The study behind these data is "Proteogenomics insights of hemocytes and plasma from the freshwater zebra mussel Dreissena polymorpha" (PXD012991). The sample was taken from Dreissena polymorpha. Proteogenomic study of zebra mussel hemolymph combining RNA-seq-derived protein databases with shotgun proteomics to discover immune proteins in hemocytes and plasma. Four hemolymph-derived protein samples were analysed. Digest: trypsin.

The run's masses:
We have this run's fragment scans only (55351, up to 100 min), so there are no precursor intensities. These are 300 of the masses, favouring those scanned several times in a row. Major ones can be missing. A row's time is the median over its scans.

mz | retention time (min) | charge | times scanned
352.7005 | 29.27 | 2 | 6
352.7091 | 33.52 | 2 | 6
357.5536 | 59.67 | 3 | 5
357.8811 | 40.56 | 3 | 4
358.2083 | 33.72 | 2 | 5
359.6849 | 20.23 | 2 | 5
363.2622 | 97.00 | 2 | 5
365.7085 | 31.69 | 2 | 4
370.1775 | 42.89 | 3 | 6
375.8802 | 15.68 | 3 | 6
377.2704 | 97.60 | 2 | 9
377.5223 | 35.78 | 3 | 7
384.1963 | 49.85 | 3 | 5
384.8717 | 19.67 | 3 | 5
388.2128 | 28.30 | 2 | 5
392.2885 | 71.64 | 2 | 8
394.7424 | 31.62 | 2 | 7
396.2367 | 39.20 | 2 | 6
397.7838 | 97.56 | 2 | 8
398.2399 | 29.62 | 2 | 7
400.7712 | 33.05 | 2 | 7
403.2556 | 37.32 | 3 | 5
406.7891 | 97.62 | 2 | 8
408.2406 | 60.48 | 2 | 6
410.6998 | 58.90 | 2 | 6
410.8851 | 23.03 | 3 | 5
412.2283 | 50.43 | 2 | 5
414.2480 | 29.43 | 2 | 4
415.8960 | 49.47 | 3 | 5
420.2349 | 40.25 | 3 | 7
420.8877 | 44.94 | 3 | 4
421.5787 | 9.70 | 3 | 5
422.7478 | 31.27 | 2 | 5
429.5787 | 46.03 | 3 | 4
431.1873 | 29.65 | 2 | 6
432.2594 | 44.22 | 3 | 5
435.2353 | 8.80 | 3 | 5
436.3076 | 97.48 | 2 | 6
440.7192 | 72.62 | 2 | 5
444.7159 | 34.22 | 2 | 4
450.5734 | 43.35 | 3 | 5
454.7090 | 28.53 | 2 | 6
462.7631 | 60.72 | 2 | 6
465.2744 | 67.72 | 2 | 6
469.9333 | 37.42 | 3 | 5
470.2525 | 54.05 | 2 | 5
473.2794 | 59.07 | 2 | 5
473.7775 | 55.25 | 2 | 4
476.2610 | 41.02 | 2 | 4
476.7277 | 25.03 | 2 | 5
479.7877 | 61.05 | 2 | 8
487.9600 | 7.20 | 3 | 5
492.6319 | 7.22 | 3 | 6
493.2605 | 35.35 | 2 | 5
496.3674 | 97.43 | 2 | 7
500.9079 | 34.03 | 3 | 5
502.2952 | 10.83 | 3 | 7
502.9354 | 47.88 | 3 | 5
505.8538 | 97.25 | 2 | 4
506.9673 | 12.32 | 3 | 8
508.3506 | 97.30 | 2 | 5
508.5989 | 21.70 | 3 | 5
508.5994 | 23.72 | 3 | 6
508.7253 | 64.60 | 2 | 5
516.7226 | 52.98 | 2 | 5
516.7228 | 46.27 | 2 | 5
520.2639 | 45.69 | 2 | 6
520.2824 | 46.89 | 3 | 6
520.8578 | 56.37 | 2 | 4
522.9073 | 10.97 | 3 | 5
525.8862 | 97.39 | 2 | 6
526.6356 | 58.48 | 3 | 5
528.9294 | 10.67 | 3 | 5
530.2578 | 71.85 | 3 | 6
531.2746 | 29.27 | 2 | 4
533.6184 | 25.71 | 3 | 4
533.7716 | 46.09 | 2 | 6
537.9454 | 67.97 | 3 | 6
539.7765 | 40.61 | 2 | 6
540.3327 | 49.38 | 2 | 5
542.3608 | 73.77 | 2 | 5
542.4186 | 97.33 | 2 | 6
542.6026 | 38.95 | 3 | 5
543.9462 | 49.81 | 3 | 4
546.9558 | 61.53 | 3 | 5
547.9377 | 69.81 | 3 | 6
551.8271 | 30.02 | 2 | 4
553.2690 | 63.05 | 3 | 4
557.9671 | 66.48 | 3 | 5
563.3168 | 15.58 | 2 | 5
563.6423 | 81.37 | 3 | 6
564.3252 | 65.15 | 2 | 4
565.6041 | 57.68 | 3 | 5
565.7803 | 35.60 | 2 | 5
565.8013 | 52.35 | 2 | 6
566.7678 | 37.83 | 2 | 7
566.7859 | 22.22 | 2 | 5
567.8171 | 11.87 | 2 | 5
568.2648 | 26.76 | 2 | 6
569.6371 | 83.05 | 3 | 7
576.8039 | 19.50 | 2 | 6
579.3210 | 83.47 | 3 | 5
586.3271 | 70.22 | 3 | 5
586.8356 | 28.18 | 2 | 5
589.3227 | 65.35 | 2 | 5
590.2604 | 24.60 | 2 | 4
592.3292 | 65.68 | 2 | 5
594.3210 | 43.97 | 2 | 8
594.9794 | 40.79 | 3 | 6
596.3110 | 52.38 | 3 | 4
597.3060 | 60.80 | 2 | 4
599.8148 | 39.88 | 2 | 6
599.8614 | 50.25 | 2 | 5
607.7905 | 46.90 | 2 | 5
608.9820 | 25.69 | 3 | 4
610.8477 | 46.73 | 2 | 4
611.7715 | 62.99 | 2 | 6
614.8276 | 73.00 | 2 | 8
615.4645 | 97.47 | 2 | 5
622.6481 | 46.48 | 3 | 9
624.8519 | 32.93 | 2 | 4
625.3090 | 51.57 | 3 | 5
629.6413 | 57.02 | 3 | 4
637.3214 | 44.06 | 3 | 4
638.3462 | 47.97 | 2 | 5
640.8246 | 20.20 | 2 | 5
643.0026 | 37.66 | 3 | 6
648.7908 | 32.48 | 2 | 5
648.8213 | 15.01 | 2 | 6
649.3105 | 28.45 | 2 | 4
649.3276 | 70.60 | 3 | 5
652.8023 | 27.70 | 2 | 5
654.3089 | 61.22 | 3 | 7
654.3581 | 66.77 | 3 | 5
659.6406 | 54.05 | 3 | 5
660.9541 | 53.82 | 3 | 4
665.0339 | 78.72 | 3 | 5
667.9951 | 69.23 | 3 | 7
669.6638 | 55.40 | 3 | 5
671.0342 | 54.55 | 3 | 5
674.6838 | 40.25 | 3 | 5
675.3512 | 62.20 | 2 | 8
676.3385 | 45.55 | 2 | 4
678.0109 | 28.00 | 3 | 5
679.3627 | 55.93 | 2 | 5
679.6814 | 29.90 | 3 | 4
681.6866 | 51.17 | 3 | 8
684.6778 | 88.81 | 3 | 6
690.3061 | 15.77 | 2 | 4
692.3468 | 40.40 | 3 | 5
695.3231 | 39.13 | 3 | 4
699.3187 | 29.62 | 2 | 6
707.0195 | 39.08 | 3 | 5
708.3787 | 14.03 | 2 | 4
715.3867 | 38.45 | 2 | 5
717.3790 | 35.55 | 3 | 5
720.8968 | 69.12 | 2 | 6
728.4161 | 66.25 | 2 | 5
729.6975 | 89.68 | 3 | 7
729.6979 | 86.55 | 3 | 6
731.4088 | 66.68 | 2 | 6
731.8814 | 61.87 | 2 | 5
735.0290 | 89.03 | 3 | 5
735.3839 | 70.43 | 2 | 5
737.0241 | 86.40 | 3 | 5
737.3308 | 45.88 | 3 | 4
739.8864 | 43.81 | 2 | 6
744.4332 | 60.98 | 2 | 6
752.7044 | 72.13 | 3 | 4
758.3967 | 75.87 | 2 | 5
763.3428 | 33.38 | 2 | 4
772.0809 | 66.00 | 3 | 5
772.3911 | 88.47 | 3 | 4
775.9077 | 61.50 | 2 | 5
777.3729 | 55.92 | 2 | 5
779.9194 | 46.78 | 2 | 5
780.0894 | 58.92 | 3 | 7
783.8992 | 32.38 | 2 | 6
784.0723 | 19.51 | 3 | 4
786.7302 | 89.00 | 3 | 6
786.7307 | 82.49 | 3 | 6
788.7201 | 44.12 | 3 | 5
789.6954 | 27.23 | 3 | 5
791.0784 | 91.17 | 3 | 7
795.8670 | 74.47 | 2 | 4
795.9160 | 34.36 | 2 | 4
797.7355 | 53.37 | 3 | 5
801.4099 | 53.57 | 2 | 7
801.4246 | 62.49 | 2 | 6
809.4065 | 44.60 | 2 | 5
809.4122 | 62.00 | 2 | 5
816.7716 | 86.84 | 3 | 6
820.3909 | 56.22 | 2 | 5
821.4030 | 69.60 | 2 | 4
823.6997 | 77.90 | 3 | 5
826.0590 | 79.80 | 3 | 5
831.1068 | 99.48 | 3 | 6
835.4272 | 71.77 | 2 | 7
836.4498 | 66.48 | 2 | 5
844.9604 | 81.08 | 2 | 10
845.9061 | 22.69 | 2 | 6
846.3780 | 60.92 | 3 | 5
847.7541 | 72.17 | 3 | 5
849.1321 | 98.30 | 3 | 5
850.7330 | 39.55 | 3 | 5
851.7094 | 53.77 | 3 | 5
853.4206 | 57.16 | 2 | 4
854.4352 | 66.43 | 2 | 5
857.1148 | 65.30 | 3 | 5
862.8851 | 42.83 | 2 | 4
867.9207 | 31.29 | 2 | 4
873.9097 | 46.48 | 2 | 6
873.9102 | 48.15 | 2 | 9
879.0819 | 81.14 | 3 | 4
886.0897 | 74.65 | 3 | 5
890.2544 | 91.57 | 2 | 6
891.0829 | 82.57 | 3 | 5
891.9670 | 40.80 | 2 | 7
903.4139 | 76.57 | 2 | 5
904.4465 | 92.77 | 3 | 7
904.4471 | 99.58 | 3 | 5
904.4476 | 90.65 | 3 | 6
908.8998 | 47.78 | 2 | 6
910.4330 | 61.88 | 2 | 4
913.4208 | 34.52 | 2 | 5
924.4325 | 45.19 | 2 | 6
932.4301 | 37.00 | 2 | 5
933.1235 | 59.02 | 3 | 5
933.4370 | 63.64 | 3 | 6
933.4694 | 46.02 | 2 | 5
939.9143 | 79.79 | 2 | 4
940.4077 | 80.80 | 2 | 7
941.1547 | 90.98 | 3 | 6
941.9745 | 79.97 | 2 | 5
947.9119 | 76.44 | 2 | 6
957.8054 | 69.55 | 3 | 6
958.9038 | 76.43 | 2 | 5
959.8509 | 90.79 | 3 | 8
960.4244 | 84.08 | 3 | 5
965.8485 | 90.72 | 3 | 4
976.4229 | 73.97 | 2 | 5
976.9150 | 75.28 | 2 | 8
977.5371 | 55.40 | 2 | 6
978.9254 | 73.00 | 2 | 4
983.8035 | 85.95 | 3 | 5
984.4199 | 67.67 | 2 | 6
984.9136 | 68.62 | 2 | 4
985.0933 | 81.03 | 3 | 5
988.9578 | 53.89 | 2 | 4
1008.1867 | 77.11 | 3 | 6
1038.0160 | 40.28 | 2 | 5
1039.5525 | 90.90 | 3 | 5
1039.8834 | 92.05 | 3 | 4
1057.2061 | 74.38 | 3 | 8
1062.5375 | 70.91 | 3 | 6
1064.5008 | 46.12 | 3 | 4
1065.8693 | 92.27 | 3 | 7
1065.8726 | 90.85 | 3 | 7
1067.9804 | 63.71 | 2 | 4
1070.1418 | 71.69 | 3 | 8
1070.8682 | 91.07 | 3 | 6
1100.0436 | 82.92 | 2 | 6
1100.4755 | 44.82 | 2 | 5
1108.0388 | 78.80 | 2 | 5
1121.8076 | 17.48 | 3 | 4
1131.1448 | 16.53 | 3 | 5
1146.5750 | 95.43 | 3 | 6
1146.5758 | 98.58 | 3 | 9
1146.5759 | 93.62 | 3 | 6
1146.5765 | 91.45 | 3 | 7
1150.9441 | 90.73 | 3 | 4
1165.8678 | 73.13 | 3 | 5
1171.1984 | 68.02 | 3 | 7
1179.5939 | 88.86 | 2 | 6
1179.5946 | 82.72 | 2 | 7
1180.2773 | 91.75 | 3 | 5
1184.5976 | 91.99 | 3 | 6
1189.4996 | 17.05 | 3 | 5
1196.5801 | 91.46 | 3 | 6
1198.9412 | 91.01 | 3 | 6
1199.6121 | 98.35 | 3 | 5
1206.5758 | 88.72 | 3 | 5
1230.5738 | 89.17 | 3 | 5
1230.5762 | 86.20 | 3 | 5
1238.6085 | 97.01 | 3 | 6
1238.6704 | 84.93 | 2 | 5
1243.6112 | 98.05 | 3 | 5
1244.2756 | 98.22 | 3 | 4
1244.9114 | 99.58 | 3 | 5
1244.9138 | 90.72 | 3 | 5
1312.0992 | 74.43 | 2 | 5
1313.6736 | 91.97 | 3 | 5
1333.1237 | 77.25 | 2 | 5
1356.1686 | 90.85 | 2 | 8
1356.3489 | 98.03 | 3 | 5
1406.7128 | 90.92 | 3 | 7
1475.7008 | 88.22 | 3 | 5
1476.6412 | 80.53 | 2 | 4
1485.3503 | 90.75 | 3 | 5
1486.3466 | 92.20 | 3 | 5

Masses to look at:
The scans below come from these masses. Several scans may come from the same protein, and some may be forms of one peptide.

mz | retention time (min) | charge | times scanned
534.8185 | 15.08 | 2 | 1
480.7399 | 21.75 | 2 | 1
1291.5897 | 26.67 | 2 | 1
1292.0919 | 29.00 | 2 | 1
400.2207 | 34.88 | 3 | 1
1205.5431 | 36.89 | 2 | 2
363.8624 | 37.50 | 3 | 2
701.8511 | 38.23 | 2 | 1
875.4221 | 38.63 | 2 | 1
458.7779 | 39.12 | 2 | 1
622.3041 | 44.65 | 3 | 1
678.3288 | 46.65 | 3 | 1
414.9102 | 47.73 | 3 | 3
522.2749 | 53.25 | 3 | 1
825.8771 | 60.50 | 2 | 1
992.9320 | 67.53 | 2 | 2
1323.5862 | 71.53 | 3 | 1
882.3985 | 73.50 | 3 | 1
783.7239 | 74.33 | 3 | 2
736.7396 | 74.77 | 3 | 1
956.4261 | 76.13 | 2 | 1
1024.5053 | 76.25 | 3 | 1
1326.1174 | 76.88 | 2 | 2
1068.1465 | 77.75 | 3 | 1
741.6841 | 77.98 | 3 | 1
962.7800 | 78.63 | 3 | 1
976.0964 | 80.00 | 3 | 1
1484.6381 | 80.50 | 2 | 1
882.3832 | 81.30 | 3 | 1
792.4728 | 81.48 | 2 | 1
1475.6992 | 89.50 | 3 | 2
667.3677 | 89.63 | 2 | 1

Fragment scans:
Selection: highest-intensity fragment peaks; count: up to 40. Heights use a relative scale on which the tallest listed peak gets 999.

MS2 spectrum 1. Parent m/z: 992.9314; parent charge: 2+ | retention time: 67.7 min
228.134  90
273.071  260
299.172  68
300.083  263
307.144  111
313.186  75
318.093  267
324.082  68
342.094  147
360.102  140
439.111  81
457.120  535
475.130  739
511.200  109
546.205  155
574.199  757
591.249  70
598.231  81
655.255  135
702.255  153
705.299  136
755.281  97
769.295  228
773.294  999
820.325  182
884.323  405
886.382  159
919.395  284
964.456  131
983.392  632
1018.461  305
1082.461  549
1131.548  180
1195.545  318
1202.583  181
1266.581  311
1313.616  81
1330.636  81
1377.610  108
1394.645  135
Fragment ions: 307.14 (y2 +C(cam)K) | 511.20 (y4 +GM(ox)) | 598.23 (y5 +S) | 655.26 (y6 +G) | 769.30 (y7 +N) | 884.32 (y8 +D) | 318.09 (b3 +DDS) | 705.30 (y7-CH4SO) | 820.33 (y8-CH4SO) | 300.08 (b3-H2O)
Sequences that fit:
* DDSDFPPIVLDNGSGM(ox)C(cam)K with an M+2 precursor	high
* DDSDFPPILVDNGSGM(ox)C(cam)K with an M+2 precursor	very low
These differ by one swap of neighbours.

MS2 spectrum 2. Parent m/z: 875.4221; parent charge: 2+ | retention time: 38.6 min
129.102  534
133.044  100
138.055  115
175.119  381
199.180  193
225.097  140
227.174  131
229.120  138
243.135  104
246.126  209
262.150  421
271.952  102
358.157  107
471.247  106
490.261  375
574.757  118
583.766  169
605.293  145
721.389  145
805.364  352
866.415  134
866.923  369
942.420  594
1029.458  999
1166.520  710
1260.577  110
Fragment ions: 175.12 (y1 +R) | 262.15 (y2 +S) | 490.26 (y4 +VE) | 605.29 (y5 +D) | 805.36 (y7 +AE) | 942.42 (y8 +H) | 1029.46 (y9 +S) | 1166.52 (y10 +H) | 583.77 (y10++) | 227.17 (b2 +LL) | 471.25 (b4 +DE) | 721.39 (b6 +LH) | 1260.58 (b11) | 574.76 (y10-H2O++) | 199.18 (a2) | 866.42 (precursor-H2O++) | 866.92 (precursor-NH3++) | 225.10 (int. HS) | 229.12 (int. LD) | 243.14 (int. EL)
Sequences that fit:
* LLDELHSHAEDVESR	very high

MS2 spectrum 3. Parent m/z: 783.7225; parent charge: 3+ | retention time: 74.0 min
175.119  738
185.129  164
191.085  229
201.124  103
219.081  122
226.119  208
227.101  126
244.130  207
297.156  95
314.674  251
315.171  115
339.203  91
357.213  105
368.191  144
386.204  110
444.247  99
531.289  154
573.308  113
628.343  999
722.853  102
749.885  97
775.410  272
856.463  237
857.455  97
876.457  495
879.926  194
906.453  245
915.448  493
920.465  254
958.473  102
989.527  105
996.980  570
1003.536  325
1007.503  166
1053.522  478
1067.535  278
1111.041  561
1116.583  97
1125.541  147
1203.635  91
Fragment ions: no ion series assigned
Sequences that fit: no reliable match

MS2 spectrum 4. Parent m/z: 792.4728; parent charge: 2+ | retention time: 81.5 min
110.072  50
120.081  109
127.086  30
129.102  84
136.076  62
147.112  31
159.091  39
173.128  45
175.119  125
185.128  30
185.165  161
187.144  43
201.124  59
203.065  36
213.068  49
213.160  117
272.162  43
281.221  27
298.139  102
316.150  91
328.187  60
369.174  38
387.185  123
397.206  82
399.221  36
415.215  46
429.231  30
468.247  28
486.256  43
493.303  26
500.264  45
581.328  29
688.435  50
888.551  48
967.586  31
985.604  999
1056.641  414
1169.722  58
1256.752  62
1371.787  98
Fragment ions: 175.12 (y1 +R) | 688.44 (y6) | 888.55 (y8 +SI) | 985.60 (y9 +P) | 493.30 (y9++) | 1056.64 (y10 +A) | 1169.72 (y11 +L) | 1256.75 (y12 +S) | 1371.79 (y13 +D) | 213.16 (b2 +LV) | 328.19 (b3 +D) | 415.22 (b4 +S) | 967.59 (y9-H2O) | 397.21 (b4-H2O) | 581.33 (b6-H2O) | 185.17 (a2) | 173.13 (int. SL-CO) | 185.13 (int. LA) | 201.12 (int. SL) | 203.07 (int. DS) | 272.16 (int. SLA) | 298.14 (int. DSL-H2O) | 316.15 (int. DSL) | 387.19 (int. DSLA) | 399.22 (int. PSIT) | 486.26 (int. PSITS)
Sequences that fit:
* LVDSLAPSITSILVR	very high

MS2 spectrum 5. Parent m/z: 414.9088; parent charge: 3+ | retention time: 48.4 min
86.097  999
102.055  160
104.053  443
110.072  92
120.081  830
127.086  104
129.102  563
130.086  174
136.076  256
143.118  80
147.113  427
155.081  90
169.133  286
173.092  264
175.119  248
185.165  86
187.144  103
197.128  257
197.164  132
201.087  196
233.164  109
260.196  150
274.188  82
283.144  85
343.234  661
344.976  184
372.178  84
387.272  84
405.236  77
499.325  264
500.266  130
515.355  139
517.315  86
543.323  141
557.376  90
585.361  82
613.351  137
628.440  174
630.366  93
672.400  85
Fragment ions: 147.11 (y1 +K) | 343.23 (y3 +PV) | 499.33 (y5 +GV) | 630.37 (y6 +M) | 500.27 (b4) | 613.35 (b5 +L) | 129.10 (y1-H2O) | 130.09 (y1-NH3) | 585.36 (a5) | 372.18 (int. IEE) | 86.10 (imm L/I) | 102.06 (imm E) | 104.05 (imm M)
Sequences that fit:
* KIEELMGVPVK	very high

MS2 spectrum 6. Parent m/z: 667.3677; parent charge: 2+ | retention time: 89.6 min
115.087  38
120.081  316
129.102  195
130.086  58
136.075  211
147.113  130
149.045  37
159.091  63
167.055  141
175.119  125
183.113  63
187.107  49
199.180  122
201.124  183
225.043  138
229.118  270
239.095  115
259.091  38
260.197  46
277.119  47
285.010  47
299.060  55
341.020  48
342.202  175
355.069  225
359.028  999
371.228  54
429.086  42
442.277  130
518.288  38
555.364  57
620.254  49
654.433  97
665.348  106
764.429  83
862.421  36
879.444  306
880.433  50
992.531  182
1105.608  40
Fragment ions: 147.11 (y1 +K) | 260.20 (y2 +I) | 518.29 (y4 +EE) | 665.35 (y5 +F) | 879.44 (y7 +DV) | 992.53 (y8 +L) | 1105.61 (y9 +I) | 229.12 (b2 +LD) | 342.20 (b3 +I) | 129.10 (y1-H2O) | 130.09 (y1-NH3) | 371.23 (y3-H2O) | 862.42 (y7-NH3) | 201.12 (a2) | 120.08 (imm F)
Sequences that fit:
* LDILDVFEEIK	very high

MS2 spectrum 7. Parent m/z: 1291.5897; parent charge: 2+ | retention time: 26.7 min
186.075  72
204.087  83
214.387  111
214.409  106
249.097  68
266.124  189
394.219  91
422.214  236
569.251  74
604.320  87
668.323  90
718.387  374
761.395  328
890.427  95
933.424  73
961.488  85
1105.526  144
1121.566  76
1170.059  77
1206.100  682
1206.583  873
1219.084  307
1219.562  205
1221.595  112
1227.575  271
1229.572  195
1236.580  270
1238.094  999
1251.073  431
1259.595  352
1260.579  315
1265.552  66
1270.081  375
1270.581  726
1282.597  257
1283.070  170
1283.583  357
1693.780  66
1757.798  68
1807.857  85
Fragment ions: 718.39 (y6) | 890.43 (y8 +GD) | 266.12 (b2 +HQ) | 422.21 (b4 +GV) | 569.25 (b5 +M(ox)) | 668.32 (b6 +V) | 249.10 (b2-NH3) | 604.32 (b6-CH4SO) | 394.22 (a4) | 1282.60 (precursor-NH3++)
Sequences that fit:
* HQGVM(ox)VGMGLKDC(cam)YVGDEAQSKR with an M+1 precursor	moderate

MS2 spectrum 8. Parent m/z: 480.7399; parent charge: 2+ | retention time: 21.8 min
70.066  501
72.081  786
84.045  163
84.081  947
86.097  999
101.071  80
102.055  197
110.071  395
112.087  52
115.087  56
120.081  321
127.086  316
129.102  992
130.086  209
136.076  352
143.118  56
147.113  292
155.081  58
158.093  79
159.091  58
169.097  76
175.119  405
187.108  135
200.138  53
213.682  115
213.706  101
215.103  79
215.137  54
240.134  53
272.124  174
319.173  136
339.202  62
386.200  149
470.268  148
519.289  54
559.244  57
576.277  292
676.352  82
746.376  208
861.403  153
Fragment ions: 175.12 (y1 +R) | 319.17 (y3 +SG) | 576.28 (y5 +QE) | 746.38 (y7 +GL) | 861.40 (y8 +D) | 215.10 (b2 +VD) | 272.12 (b3 +G) | 158.09 (y1-NH3) | 559.24 (y5-NH3) | 187.11 (a2) | 72.08 (imm V) | 84.05 (imm E-H2O) | 86.10 (imm L/I) | 101.07 (imm Q) | 102.06 (imm E) | 112.09 (imm R-NH3)
Sequences that fit:
* VDGLQESGR	very high

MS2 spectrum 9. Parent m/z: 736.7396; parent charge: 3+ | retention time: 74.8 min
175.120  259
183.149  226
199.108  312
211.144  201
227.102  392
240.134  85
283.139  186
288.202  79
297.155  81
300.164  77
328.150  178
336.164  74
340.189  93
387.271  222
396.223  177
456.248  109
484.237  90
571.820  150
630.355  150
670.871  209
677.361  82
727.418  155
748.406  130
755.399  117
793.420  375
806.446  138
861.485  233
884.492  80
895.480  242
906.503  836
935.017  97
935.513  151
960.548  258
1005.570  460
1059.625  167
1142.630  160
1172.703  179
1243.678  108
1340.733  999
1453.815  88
Fragment ions: 175.12 (y1 +R) | 387.27 (y3 +LV) | 630.36 (y5 +QD) | 793.42 (y6 +Y) | 906.50 (y7 +L) | 1005.57 (y8 +V) | 1142.63 (y9 +H) | 571.82 (y9++) | 1243.68 (y10 +T) | 1340.73 (y11 +P) | 670.87 (y11++) | 1453.82 (y12 +L) | 727.42 (y12++) | 806.45 (y14++ +SA) | 884.49 (y16++ +GV) | 935.02 (y17++ +T) | 211.14 (b2 +LP) | 340.19 (b3 +E) | 755.40 (b8) | 183.15 (a2) | 199.11 (int. PT) | 227.10 (int. PE) | 328.15 (int. PET) | 336.16 (int. PTH) | 456.25 (int. QDLV) | 484.24 (int. PETGV) | 935.51 (y17++ M+1)
Sequences that fit:
* LPETGVSALPTHVLYQDLVR	very high

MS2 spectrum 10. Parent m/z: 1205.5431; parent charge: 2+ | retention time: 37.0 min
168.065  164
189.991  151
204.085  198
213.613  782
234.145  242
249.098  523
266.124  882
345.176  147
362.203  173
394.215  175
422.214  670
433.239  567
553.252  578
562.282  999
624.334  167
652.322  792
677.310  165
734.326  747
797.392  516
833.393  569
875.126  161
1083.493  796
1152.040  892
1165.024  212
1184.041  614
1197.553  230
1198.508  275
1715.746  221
Fragment ions: 234.15 (y2 +SK) | 362.20 (y3 +Q) | 433.24 (y4 +A) | 562.28 (y5 +E) | 677.31 (y6 +D) | 734.33 (y7 +G) | 833.39 (y8 +V) | 266.12 (b2 +HQ) | 422.21 (b4 +GV) | 553.25 (b5 +M) | 652.32 (b6 +V) | 345.18 (y3-NH3) | 249.10 (b2-NH3) | 1715.75 (b16-NH3) | 394.22 (a4)
Sequences that fit:
* HQGVMVGMGLKDC(cam)YVGDEAQSK with an M+1 precursor	high

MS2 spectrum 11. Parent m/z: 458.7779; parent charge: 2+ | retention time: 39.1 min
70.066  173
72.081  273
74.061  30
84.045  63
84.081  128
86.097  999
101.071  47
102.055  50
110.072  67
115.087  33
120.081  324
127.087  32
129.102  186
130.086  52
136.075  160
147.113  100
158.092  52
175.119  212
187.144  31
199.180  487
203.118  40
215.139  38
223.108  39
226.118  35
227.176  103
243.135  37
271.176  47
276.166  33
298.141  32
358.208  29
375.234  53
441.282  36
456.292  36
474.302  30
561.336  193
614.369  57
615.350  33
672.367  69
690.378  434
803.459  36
Fragment ions: 175.12 (y1 +R) | 276.17 (y2 +T) | 375.23 (y3 +V) | 474.30 (y4 +V) | 561.34 (y5 +S) | 690.38 (y6 +E) | 803.46 (y7 +I) | 227.18 (b2 +LI) | 158.09 (y1-NH3) | 358.21 (y3-NH3) | 456.29 (y4-H2O) | 672.37 (y6-H2O) | 199.18 (a2) | 215.14 (int. IE-CO) | 243.14 (int. IE) | 72.08 (imm V) | 74.06 (imm T) | 84.05 (imm E-H2O) | 86.10 (imm L/I) | 102.06 (imm E)
Sequences that fit:
* LIESVVTR	very high

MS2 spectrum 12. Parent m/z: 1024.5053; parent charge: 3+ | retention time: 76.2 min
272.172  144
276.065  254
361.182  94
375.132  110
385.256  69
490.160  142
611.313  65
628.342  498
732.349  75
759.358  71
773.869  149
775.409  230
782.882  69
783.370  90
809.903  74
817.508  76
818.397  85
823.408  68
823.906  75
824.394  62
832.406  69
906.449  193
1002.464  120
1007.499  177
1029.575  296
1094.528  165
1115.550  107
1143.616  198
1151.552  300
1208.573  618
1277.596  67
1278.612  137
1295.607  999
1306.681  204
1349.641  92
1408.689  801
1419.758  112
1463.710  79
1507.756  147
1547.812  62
Fragment ions: 361.18 (y3 +ADR) | 628.34 (y6 +PGI) | 775.41 (y7 +F) | 906.45 (y8 +M) | 1007.50 (y9 +T) | 1094.53 (y10 +S) | 1151.55 (y11 +G) | 1208.57 (y12 +G) | 1295.61 (y13 +S) | 1408.69 (y14 +L) | 1507.76 (y15 +V) | 276.07 (b2 +C(cam)D) | 375.13 (b3 +V) | 490.16 (b4 +D) | 1002.46 (b8) | 1115.55 (b9 +L) | 1278.61 (b10 +Y) | 1349.64 (b11 +A) | 732.35 (b12++ +N) | 782.88 (b13++ +T) | 832.41 (b14++ +V) | 611.31 (y6-NH3) | 1277.60 (y13-H2O) | 773.87 (b13-H2O++) | 823.41 (b14-H2O++) | 823.91 (b14-H2O++ M+1)
Sequences that fit:
* C(cam)DVDIRKDLYANTVLSGGSTMFPGIADR	very high

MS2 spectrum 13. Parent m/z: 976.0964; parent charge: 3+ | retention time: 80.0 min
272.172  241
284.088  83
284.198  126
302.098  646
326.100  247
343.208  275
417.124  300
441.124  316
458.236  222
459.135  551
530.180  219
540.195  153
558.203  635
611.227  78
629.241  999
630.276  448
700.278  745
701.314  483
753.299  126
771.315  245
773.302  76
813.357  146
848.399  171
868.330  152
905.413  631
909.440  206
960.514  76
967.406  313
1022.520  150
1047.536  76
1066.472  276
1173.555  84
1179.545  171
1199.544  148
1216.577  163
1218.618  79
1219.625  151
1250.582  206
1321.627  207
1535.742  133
Fragment ions: 272.17 (y2 +PR) | 343.21 (y3 +A) | 458.24 (y4 +D) | 630.28 (y6 +GD) | 701.31 (y7 +A) | 848.40 (y8 +F) | 905.41 (y9 +G) | 1173.56 (y23++) | 302.10 (int. DDA)
Sequences that fit:
* DDSDFPPIVLDN(deam)GSGMC(cam)KAGFAGDDAPR with an M+1 precursor	high

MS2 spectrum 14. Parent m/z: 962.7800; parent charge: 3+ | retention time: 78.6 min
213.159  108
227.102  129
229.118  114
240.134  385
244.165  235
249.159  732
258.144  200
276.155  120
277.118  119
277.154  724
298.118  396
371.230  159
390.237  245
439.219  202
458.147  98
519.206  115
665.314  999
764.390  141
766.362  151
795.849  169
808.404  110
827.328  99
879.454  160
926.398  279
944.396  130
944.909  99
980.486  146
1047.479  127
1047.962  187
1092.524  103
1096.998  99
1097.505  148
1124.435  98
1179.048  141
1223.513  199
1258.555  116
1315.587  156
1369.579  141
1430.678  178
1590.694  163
Fragment ions: 276.16 (y2 +EK) | 808.40 (y8) | 879.45 (y9 +A) | 980.49 (y10 +T) | 1047.48 (y19++) | 1097.00 (y20++ +V) | 1258.56 (y22++ +C(cam)Y) | 258.14 (b2 +EK) | 371.23 (b3 +L) | 1092.52 (b9) | 240.13 (b2-H2O) | 944.91 (b15-H2O++) | 1097.51 (y20++ M+1)
Sequences that fit:
* EKLC(cam)YVALDFEQEMQTAASSSSLEK with a sodium ion in place of a proton (+21.982 Da) (unlocalised)	low

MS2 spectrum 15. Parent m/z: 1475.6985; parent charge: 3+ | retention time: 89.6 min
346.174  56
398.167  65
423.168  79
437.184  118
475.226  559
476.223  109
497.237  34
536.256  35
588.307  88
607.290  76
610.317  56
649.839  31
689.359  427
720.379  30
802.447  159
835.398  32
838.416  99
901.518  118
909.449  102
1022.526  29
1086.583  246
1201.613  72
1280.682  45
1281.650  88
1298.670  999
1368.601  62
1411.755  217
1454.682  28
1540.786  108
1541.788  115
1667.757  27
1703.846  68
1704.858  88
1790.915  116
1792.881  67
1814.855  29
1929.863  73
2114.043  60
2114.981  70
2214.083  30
Fragment ions: 475.23 (y4) | 588.31 (y5 +I) | 689.36 (y6 +T) | 802.45 (y7 +I) | 901.52 (y8 +V) | 1086.58 (y10 +GQ) | 1201.61 (y11 +D) | 1298.67 (y12 +P) | 649.84 (y12++) | 437.18 (b3 +LC(cam)Y) | 1280.68 (y12-H2O) | 1281.65 (y12-NH3) | 398.17 (int. PDGQ) | 497.24 (int. PDGQV) | 610.32 (int. PDGQVI)
Sequences that fit:
* LC(cam)YAALDFEQEM(ox)EVAAKSSTVEKSYEMPDGQVITIGNER	low
* LC(cam)YAALDFEQEMEVAAKSSTVEKSYEM(ox)PDGQVITIGNER	very low
The fragments leave the site open.

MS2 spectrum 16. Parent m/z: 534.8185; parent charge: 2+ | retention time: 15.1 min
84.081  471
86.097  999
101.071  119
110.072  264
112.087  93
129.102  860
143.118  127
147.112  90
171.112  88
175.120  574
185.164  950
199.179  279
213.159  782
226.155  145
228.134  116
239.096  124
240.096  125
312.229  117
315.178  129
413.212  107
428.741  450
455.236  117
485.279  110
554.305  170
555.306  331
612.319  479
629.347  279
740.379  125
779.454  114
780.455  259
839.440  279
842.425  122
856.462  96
Fragment ions: no ion series assigned
Sequences that fit: none found

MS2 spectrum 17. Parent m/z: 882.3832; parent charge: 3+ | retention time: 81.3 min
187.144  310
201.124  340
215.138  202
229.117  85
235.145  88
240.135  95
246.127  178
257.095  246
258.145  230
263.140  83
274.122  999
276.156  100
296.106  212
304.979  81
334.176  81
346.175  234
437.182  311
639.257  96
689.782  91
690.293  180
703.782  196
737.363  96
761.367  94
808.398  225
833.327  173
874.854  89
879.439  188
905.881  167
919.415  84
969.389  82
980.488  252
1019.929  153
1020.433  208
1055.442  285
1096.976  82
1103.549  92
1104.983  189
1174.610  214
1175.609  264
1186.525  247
Fragment ions: 276.16 (y2 +EK) | 737.36 (y7) | 808.40 (y8 +A) | 879.44 (y9 +A) | 980.49 (y10 +T) | 1019.93 (y18++) | 1055.44 (y19++ +A) | 1104.98 (y20++ +V) | 1186.53 (y21++ +Y) | 274.12 (b2 +LC(cam)) | 437.18 (b3 +Y) | 1020.43 (b8) | 258.15 (y2-H2O) | 246.13 (a2) | 201.12 (int. SL) | 235.15 (int. YV-CO) | 263.14 (int. YV) | 334.18 (int. YVA)
Sequences that fit:
* LC(cam)YVALDFEQEMQTAASSSSLEK, carrying a calcium ion in place of two protons (+37.947 Da) at an undetermined site	low

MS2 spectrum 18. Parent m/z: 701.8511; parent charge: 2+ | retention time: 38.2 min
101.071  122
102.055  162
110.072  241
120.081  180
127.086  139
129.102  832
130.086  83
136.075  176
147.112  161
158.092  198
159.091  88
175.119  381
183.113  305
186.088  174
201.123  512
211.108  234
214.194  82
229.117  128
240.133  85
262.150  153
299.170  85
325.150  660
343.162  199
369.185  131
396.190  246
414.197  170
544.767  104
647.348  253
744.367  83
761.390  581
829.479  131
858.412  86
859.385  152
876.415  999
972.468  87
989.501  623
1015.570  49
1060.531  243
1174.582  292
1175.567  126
Fragment ions: 175.12 (y1 +R) | 262.15 (y2 +S) | 647.35 (y6) | 761.39 (y7 +N) | 876.42 (y8 +D) | 989.50 (y9 +L) | 1060.53 (y10 +A) | 1174.58 (y11 +N) | 229.12 (b2 +EV) | 343.16 (b3 +N) | 414.20 (b4 +A) | 158.09 (y1-NH3) | 744.37 (y7-NH3) | 858.41 (y8-H2O) | 859.39 (y8-NH3) | 972.47 (y9-NH3) | 211.11 (b2-H2O) | 325.15 (b3-H2O) | 396.19 (b4-H2O) | 102.06 (a1) | 201.12 (a2) | 186.09 (int. NA) | 299.17 (int. NAL)
Sequences that fit:
* EVNALDNGNTLSR	very high

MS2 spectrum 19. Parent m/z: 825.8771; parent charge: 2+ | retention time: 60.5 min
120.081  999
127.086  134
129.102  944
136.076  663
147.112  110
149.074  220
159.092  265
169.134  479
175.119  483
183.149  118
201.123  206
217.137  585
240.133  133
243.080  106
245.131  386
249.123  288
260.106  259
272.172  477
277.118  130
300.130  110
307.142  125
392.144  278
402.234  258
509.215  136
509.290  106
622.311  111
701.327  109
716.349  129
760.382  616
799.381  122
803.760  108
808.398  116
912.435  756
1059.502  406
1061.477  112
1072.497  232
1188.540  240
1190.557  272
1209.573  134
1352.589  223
Fragment ions: 147.11 (y1 +K) | 307.14 (y2 +C(cam)) | 509.22 (y4 +AM) | 622.31 (y5 +I) | 1190.56 (y10) | 245.13 (b2 +IM) | 129.10 (y1-H2O) | 217.14 (a2)
Sequences that fit:
* IMESPDNEIIAMC(cam)K	moderate

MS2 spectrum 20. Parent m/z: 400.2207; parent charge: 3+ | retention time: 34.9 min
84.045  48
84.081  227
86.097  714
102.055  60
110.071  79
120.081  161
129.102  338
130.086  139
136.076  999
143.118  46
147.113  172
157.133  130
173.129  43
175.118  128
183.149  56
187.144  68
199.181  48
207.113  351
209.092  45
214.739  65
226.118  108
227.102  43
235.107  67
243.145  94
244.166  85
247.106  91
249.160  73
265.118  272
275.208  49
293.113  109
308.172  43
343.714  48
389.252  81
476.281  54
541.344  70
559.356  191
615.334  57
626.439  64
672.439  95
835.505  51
Fragment ions: 147.11 (y1 +K) | 275.21 (y2 +K) | 389.25 (y3 +N) | 559.36 (y5 +GI) | 672.44 (y6 +L) | 835.51 (y7 +Y) | 235.11 (b2 +AY) | 129.10 (y1-H2O) | 130.09 (y1-NH3) | 207.11 (a2) | 243.15 (int. NK) | 265.12 (int. YE-CO) | 293.11 (int. YE) | 84.05 (imm E-H2O) | 84.08 (imm K-NH3) | 86.10 (imm L/I) | 102.06 (imm E) | 136.08 (imm Y)
Sequences that fit:
* AYEYLGINKK	very high

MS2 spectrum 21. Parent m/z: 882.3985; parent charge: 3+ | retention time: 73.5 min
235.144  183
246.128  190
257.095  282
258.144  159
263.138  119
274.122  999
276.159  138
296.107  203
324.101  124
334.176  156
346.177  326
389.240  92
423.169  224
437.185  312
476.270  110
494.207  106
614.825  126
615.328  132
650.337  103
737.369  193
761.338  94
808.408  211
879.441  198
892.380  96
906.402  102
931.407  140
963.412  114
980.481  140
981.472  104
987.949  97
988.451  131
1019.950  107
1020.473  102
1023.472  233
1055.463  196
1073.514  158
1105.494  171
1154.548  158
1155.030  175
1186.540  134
Fragment ions: 276.16 (y2 +EK) | 389.24 (y3 +L) | 476.27 (y4 +S) | 650.34 (y6 +SS) | 737.37 (y7 +S) | 808.41 (y8 +A) | 879.44 (y9 +A) | 980.48 (y10 +T) | 963.41 (y17++) | 1019.95 (y18++ +L) | 1055.46 (y19++ +A) | 1186.54 (y21++ +YV) | 274.12 (b2 +LC(cam)) | 437.19 (b3 +Y) | 258.14 (y2-H2O) | 931.41 (y17-CH4SO++) | 987.95 (y18-CH4SO++) | 1023.47 (y19-CH4SO++) | 246.13 (a2) | 235.14 (int. YV-CO) | 263.14 (int. YV) | 296.11 (int. C(cam)Y-CO) | 324.10 (int. C(cam)Y) | 334.18 (int. YVA) | 423.17 (int. C(cam)YV) | 494.21 (int. C(cam)YVA) | 988.45 (y18-CH4SO++ M+1)
Sequences that fit:
* LC(cam)YVALDFEQEM(ox)QTAASSSSLEK, carrying a sodium ion in place of a proton (+21.982 Da) at an undetermined site	high

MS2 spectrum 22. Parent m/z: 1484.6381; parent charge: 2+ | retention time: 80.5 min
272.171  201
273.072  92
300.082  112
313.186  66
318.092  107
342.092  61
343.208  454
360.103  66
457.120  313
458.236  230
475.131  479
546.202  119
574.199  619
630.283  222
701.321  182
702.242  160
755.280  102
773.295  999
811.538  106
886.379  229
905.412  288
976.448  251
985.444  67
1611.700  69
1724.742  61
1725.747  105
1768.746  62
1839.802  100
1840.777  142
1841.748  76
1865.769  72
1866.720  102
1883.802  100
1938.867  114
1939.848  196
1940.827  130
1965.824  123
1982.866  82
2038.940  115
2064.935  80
Fragment ions: 272.17 (y2 +PR) | 343.21 (y3 +A) | 458.24 (y4 +D) | 630.28 (y6 +GD) | 701.32 (y7 +A) | 905.41 (y9 +GF) | 976.45 (y10 +A) | 1865.77 (y18-NH3) | 342.09 (int. DED-H2O) | 360.10 (int. DED)
Sequences that fit:
* C(cam)DEDVAALVIDNGSGMC(cam)K(cam)AGFAGDDAPR	very low
* C(cam)DEDVAALVIDNGSGM(cam)C(cam)KAGFAGDDAPR	very low
The fragments leave the site open.

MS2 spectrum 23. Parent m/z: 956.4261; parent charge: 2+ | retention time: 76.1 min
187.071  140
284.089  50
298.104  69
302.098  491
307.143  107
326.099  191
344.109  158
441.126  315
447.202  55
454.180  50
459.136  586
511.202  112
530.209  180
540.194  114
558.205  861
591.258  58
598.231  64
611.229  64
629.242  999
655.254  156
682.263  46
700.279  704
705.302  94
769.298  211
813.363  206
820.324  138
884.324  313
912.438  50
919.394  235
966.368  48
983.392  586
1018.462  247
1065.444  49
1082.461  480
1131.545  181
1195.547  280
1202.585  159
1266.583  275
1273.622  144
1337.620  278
Fragment ions: 307.14 (y2 +C(cam)K) | 454.18 (y3 +M(ox)) | 511.20 (y4 +G) | 598.23 (y5 +S) | 655.25 (y6 +G) | 769.30 (y7 +N) | 884.32 (y8 +D) | 983.39 (y9 +V) | 1082.46 (y10 +V) | 1195.55 (y11 +L) | 1266.58 (y12 +A) | 1337.62 (y13 +A) | 187.07 (b2 +AD) | 302.10 (b3 +D) | 447.20 (y4-CH4SO) | 591.26 (y6-CH4SO) | 705.30 (y7-CH4SO) | 820.32 (y8-CH4SO) | 919.39 (y9-CH4SO) | 966.37 (y9-NH3) | 1018.46 (y10-CH4SO) | 1065.44 (y10-NH3) | 1131.55 (y11-CH4SO) | 1202.59 (y12-CH4SO) | 1273.62 (y13-CH4SO) | 284.09 (b3-H2O)
Sequences that fit:
* ADDGDVAALVVDNGSGM(ox)C(cam)K with an M+2 precursor	very high

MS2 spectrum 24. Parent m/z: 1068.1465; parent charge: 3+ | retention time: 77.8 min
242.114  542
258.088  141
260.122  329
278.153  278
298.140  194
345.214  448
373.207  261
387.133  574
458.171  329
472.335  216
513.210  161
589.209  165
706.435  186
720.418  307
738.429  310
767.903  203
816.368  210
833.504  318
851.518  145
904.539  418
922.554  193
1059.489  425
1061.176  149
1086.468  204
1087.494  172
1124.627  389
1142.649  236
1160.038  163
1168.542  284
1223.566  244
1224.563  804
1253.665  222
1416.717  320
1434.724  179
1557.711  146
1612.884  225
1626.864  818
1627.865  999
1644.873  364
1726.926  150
Fragment ions: 278.15 (y2 +MK) | 1168.54 (y21++) | 258.09 (b2 +C(cam)P) | 387.13 (b3 +E) | 458.17 (b4 +A) | 589.21 (b5 +M) | 1160.04 (y21-NH3++) | 1224.56 (y22-NH3++) | 298.14 (int. PEA)
Sequences that fit:
* C(cam)PEAMFQ(deam)PSFLGMESAGIHETTYHSIMK with an M+2 precursor	low
* C(cam)PEAMFQPSFLGMESAGIHETTYHSIMK with an M+3 precursor	very low
A deamidated peptide is hard to tell from a heavier isotope of the unmodified one.

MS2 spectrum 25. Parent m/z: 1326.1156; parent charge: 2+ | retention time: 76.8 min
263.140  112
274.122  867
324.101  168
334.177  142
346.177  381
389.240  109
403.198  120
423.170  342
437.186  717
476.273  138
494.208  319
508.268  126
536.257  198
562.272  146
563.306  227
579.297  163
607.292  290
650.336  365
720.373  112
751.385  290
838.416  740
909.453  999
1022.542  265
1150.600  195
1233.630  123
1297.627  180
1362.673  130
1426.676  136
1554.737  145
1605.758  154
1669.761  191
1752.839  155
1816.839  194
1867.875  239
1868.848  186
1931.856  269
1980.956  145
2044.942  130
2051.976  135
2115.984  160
Fragment ions: 389.24 (y3 +LEK) | 476.27 (y4 +S) | 563.31 (y5 +S) | 650.34 (y6 +S) | 751.39 (y7 +T) | 838.42 (y8 +S) | 909.45 (y9 +A) | 1022.54 (y10 +I) | 1150.60 (y11 +Q) | 1297.63 (y12 +M(ox)) | 1426.68 (y13 +E) | 1554.74 (y14 +Q) | 1669.76 (y15 +D) | 1816.84 (y16 +F) | 1931.86 (y17 +D) | 2044.94 (y18 +L) | 2115.98 (y19 +A) | 274.12 (b2 +LC(cam)) | 437.19 (b3 +Y) | 536.26 (b4 +V) | 607.29 (b5 +A) | 720.37 (b6 +L) | 1233.63 (y12-CH4SO) | 1362.67 (y13-CH4SO) | 1605.76 (y15-CH4SO) | 1752.84 (y16-CH4SO) | 1980.96 (y18-CH4SO) | 2051.98 (y19-CH4SO) | 579.30 (a5) | 263.14 (int. YV) | 324.10 (int. C(cam)Y) | 334.18 (int. YVA) | 423.17 (int. C(cam)YV) | 494.21 (int. C(cam)YVA)
Sequences that fit:
* LC(cam)YVALDFDQEM(ox)QIASTSSSLEK	very high

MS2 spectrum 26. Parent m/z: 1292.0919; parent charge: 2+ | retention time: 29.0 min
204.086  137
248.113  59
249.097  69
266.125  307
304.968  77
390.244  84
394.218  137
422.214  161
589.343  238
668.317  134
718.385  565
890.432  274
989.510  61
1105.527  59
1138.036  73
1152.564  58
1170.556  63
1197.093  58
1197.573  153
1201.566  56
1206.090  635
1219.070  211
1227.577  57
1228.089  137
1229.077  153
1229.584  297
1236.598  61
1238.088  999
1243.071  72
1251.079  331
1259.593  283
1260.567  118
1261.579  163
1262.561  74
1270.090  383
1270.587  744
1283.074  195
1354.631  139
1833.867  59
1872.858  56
Fragment ions: 390.24 (y3 +SKR) | 589.34 (y5 +AQ) | 718.39 (y6 +E) | 890.43 (y8 +GD) | 989.51 (y9 +V) | 1152.56 (y10 +Y) | 266.13 (b2 +HQ) | 422.21 (b4 +GV) | 668.32 (b6 +M(ox)V) | 248.11 (b2-H2O) | 249.10 (b2-NH3) | 394.22 (a4)
Sequences that fit:
* HQGVM(ox)VGMGLKDC(cam)YVGDEAQSKR with an M+2 precursor	moderate
* HQGVMVGM(ox)GLKDC(cam)YVGDEAQSKR with an M+2 precursor	very low
The fragments leave the site open.

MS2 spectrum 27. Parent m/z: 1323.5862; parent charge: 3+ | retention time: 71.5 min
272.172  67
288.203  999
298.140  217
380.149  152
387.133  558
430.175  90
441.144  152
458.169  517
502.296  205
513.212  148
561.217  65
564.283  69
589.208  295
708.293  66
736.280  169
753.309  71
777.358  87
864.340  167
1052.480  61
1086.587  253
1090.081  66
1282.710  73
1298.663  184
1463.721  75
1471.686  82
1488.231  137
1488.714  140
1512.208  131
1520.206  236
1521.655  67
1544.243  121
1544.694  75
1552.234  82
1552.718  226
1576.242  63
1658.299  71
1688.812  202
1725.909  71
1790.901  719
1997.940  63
Fragment ions: 288.20 (y2 +IR) | 502.30 (y4 +VD) | 777.36 (y6 +C(cam)D) | 1052.48 (y8 +M(ox)K) | 1544.69 (y27++) | 387.13 (b3 +C(cam)PE)
Sequences that fit:
* C(cam)PESMFQPSFLGMESAGIHETTYN(deam)SIM(ox)KC(cam)DVDIR with an M+1 precursor	low
* C(cam)PESMFQPSFLGMESAGIHETTYNSIM(ox)KC(cam)DVDIR with an M+2 precursor	very low
A deamidated peptide is hard to tell from a heavier isotope of the unmodified one.

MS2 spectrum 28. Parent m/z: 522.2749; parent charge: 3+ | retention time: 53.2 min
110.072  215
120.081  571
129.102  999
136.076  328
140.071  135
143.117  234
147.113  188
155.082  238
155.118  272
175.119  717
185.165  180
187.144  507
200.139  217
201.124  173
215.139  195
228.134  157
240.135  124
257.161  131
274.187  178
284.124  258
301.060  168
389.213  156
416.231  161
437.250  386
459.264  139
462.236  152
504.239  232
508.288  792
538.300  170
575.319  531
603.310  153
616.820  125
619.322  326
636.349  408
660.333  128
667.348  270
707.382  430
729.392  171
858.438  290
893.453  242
Fragment ions: 175.12 (y1 +R) | 274.19 (y2 +V) | 437.25 (y3 +Y) | 508.29 (y4 +A) | 636.35 (y5 +Q) | 707.38 (y6 +A) | 893.45 (y8 +GE) | 462.24 (b4) | 575.32 (b5 +L) | 729.39 (b7 +PG) | 858.44 (b8 +E) | 257.16 (y2-NH3) | 619.32 (y5-NH3) | 155.08 (int. PG) | 284.12 (int. PGE) | 120.08 (imm F) | 136.08 (imm Y)
Sequences that fit:
* KFADLPGEAQAYVR	very high

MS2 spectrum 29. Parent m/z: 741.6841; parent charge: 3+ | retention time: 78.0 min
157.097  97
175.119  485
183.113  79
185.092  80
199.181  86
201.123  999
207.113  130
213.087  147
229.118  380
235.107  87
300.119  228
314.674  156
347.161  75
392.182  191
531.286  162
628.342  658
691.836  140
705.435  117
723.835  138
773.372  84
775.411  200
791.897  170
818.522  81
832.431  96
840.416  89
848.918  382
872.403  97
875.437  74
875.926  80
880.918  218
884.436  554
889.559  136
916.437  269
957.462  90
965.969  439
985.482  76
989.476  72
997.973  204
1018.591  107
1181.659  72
Fragment ions: no ion series assigned
Sequences that fit: no peptide assigned

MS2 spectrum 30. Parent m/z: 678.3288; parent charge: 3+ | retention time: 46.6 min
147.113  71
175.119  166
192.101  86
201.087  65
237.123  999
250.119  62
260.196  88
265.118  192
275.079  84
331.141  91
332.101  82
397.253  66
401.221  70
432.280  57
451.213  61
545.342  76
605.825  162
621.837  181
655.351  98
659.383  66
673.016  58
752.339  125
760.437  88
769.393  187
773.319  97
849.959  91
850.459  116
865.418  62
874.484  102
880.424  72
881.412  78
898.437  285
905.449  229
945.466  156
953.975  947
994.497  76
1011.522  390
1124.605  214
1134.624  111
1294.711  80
Fragment ions: 147.11 (y1 +K) | 260.20 (y2 +L) | 397.25 (y3 +H) | 655.35 (y6 +GSN) | 769.39 (y7 +N) | 898.44 (y8 +E) | 1011.52 (y9 +I) | 1124.61 (y10 +I) | 1294.71 (y12 +GL) | 265.12 (b2 +TY) | 880.42 (y8-H2O) | 881.41 (y8-NH3) | 994.50 (y9-NH3) | 237.12 (a2) | 201.09 (int. AE) | 275.08 (int. NC(cam)) | 331.14 (int. C(cam)GL) | 332.10 (int. NC(cam)G)
Sequences that fit:
* TYAENC(cam)GLIIENGSNHLK	moderate

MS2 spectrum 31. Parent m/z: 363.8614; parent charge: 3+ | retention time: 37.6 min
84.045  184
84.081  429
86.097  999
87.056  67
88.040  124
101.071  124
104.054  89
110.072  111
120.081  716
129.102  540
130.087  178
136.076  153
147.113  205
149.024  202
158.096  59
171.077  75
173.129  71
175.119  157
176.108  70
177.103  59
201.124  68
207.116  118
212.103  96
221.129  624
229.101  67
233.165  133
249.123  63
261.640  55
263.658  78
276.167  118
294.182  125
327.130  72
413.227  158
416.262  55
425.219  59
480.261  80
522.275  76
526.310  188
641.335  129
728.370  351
Fragment ions: 175.12 (y1 +R) | 276.17 (y2 +T) | 413.23 (y3 +H) | 207.12 (y3++) | 526.31 (y4 +I) | 263.66 (y4++) | 641.34 (y5 +D) | 728.37 (y6 +S) | 249.12 (b2 +TF) | 221.13 (a2) | 173.13 (int. IS-CO) | 201.12 (int. IS) | 86.10 (imm L/I) | 88.04 (imm D) | 110.07 (imm H) | 120.08 (imm F)
Sequences that fit:
* TFISDIHTR	very high

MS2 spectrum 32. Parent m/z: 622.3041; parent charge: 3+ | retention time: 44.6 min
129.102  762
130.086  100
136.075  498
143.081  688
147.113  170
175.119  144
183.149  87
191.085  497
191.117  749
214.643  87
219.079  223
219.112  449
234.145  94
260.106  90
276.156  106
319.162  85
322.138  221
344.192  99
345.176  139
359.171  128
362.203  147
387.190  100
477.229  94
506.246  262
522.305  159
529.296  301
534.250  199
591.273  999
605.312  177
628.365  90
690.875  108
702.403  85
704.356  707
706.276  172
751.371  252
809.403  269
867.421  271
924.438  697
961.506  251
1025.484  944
Fragment ions: no ion series assigned
Sequences that fit: no reliable match

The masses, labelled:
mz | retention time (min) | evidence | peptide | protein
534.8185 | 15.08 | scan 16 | unassigned | -
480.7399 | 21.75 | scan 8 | VDGLQESGR | Adenylosuccinate synthetase (A0A9D4R8Z8)
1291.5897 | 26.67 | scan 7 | HQGVM(ox)VGMGLKDC(cam)YVGDEAQSKR with an M+1 precursor (uncertain) | a variant or close relative of Actin (A0A9D4QYS5), if the peptide is right
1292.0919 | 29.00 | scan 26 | HQGVM(ox)VGMGLKDC(cam)YVGDEAQSKR with an M+2 precursor (site uncertain) | a variant or close relative of Actin (A0A9D4QYS5)
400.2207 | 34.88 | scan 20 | AYEYLGINKK | Phosphorylase b kinase regulatory subunit (A0A9D4FLQ6)
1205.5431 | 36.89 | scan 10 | HQGVMVGMGLKDC(cam)YVGDEAQSK with an M+1 precursor | a variant or close relative of Actin (A0A9D4QYS5)
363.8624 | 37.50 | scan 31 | TFISDIHTR | Uncharacterized protein (A0A9D4GWT8)
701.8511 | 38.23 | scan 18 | EVNALDNGNTLSR | Uncharacterized protein (A0A9D4GWT8)
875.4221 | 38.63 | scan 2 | LLDELHSHAEDVESR | Uncharacterized protein (A0A9D4GWT8)
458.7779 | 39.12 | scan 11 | LIESVVTR | Phosphorylase b kinase regulatory subunit (A0A9D4FLQ6)
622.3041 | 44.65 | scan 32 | unassigned | -
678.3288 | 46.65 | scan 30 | TYAENC(cam)GLIIENGSNHLK (uncertain) | -
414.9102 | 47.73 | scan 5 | KIEELMGVPVK | a variant or close relative of Adenylosuccinate synthetase (A0A9D4R8Z8)
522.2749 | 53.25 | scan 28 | KFADLPGEAQAYVR | Adenylosuccinate synthetase (A0A9D4R8Z8)
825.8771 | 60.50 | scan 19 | IMESPDNEIIAMC(cam)K (uncertain) | Uncharacterized protein (A0A9D4GWT8), if the peptide is right
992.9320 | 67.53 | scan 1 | DDSDFPPIVLDNGSGM(ox)C(cam)K with an M+2 precursor | a variant or close relative of Actin (A0A9D4QYS5)
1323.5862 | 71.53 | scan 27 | C(cam)PESMFQPSFLGMESAGIHETTYN(deam)SIM(ox)KC(cam)DVDIR with an M+1 precursor (only a guess) | a variant or close relative of Actin (A0A9D4QYS5), if the peptide is right
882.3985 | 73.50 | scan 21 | LC(cam)YVALDFEQEM(ox)QTAASSSSLEK plus a sodium ion in place of a proton (+21.982 Da), site not determined | a variant or close relative of Actin (A0A9D4QYS5)
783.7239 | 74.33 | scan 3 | unassigned | -
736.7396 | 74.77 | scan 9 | LPETGVSALPTHVLYQDLVR | Uncharacterized protein (A0A9D4GWT8)
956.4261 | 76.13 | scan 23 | ADDGDVAALVVDNGSGM(ox)C(cam)K with an M+2 precursor | a variant or close relative of Actin (A0A9D4QYS5)
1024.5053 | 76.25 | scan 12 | C(cam)DVDIRKDLYANTVLSGGSTMFPGIADR | a variant or close relative of Actin (A0A9D4QYS5)
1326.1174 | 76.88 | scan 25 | LC(cam)YVALDFDQEM(ox)QIASTSSSLEK | a variant or close relative of Actin (A0A9D4QYS5)
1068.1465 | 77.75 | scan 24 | C(cam)PEAMFQ(deam)PSFLGMESAGIHETTYHSIMK with an M+2 precursor (uncertain) | a variant or close relative of Actin (A0A9D4QYS5)
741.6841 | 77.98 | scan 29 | unassigned | -
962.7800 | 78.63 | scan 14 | EKLC(cam)YVALDFEQEMQTAASSSSLEK with a sodium ion in place of a proton (+21.982 Da) (unlocalised) (only a guess) | a variant or close relative of Actin (A0A9D4QYS5), if the peptide is right
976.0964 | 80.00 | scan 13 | DDSDFPPIVLDN(deam)GSGMC(cam)KAGFAGDDAPR with an M+1 precursor | a variant or close relative of Actin (A0A9D4QYS5)
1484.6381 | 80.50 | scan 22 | C(cam)DEDVAALVIDNGSGMC(cam)K(cam)AGFAGDDAPR (only a guess) | a variant or close relative of Actin (A0A9D4QYS5), if the peptide is right
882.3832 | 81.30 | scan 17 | LC(cam)YVALDFEQEMQTAASSSSLEK, carrying a calcium ion in place of two protons (+37.947 Da) at an undetermined site (only a guess) | a variant or close relative of Actin (A0A9D4QYS5), if the peptide is right
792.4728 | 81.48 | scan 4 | LVDSLAPSITSILVR | Phosphorylase b kinase regulatory subunit (A0A9D4FLQ6)
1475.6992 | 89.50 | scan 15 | LC(cam)YAALDFEQEM(ox)EVAAKSSTVEKSYEMPDGQVITIGNER (only a guess) | a variant or close relative of Actin (A0A9D4QYS5), if the peptide is right
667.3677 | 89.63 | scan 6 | LDILDVFEEIK | Adenylosuccinate synthetase (A0A9D4R8Z8)

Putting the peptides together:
- Scans 1, 10, 12, 13, 21, 23, 24, 25 and 26: 9 peptides of Actin (DPMN_090958, A0A9D4QYS5) or of its close relatives. Scans 7, 14, 15, 17, 22 and 27 may belong here too.
- Scans 2, 9, 18 and 31: 4 peptides of Uncharacterized protein (DPMN_126289, A0A9D4GWT8). These scans cover residues 76-108, 216-224 and 275-289 of its 737 residues. Scan 19 may belong here too.
- Scans 4, 11 and 20: 3 peptides of Phosphorylase b kinase regulatory subunit (DPMN_152383, A0A9D4FLQ6). These scans cover residues 101-108, 246-255 and 498-512 of its 800 residues.
- Scans 5, 6, 8 and 28: 4 peptides of Adenylosuccinate synthetase (DPMN_101298, A0A9D4R8Z8) or of its close relatives.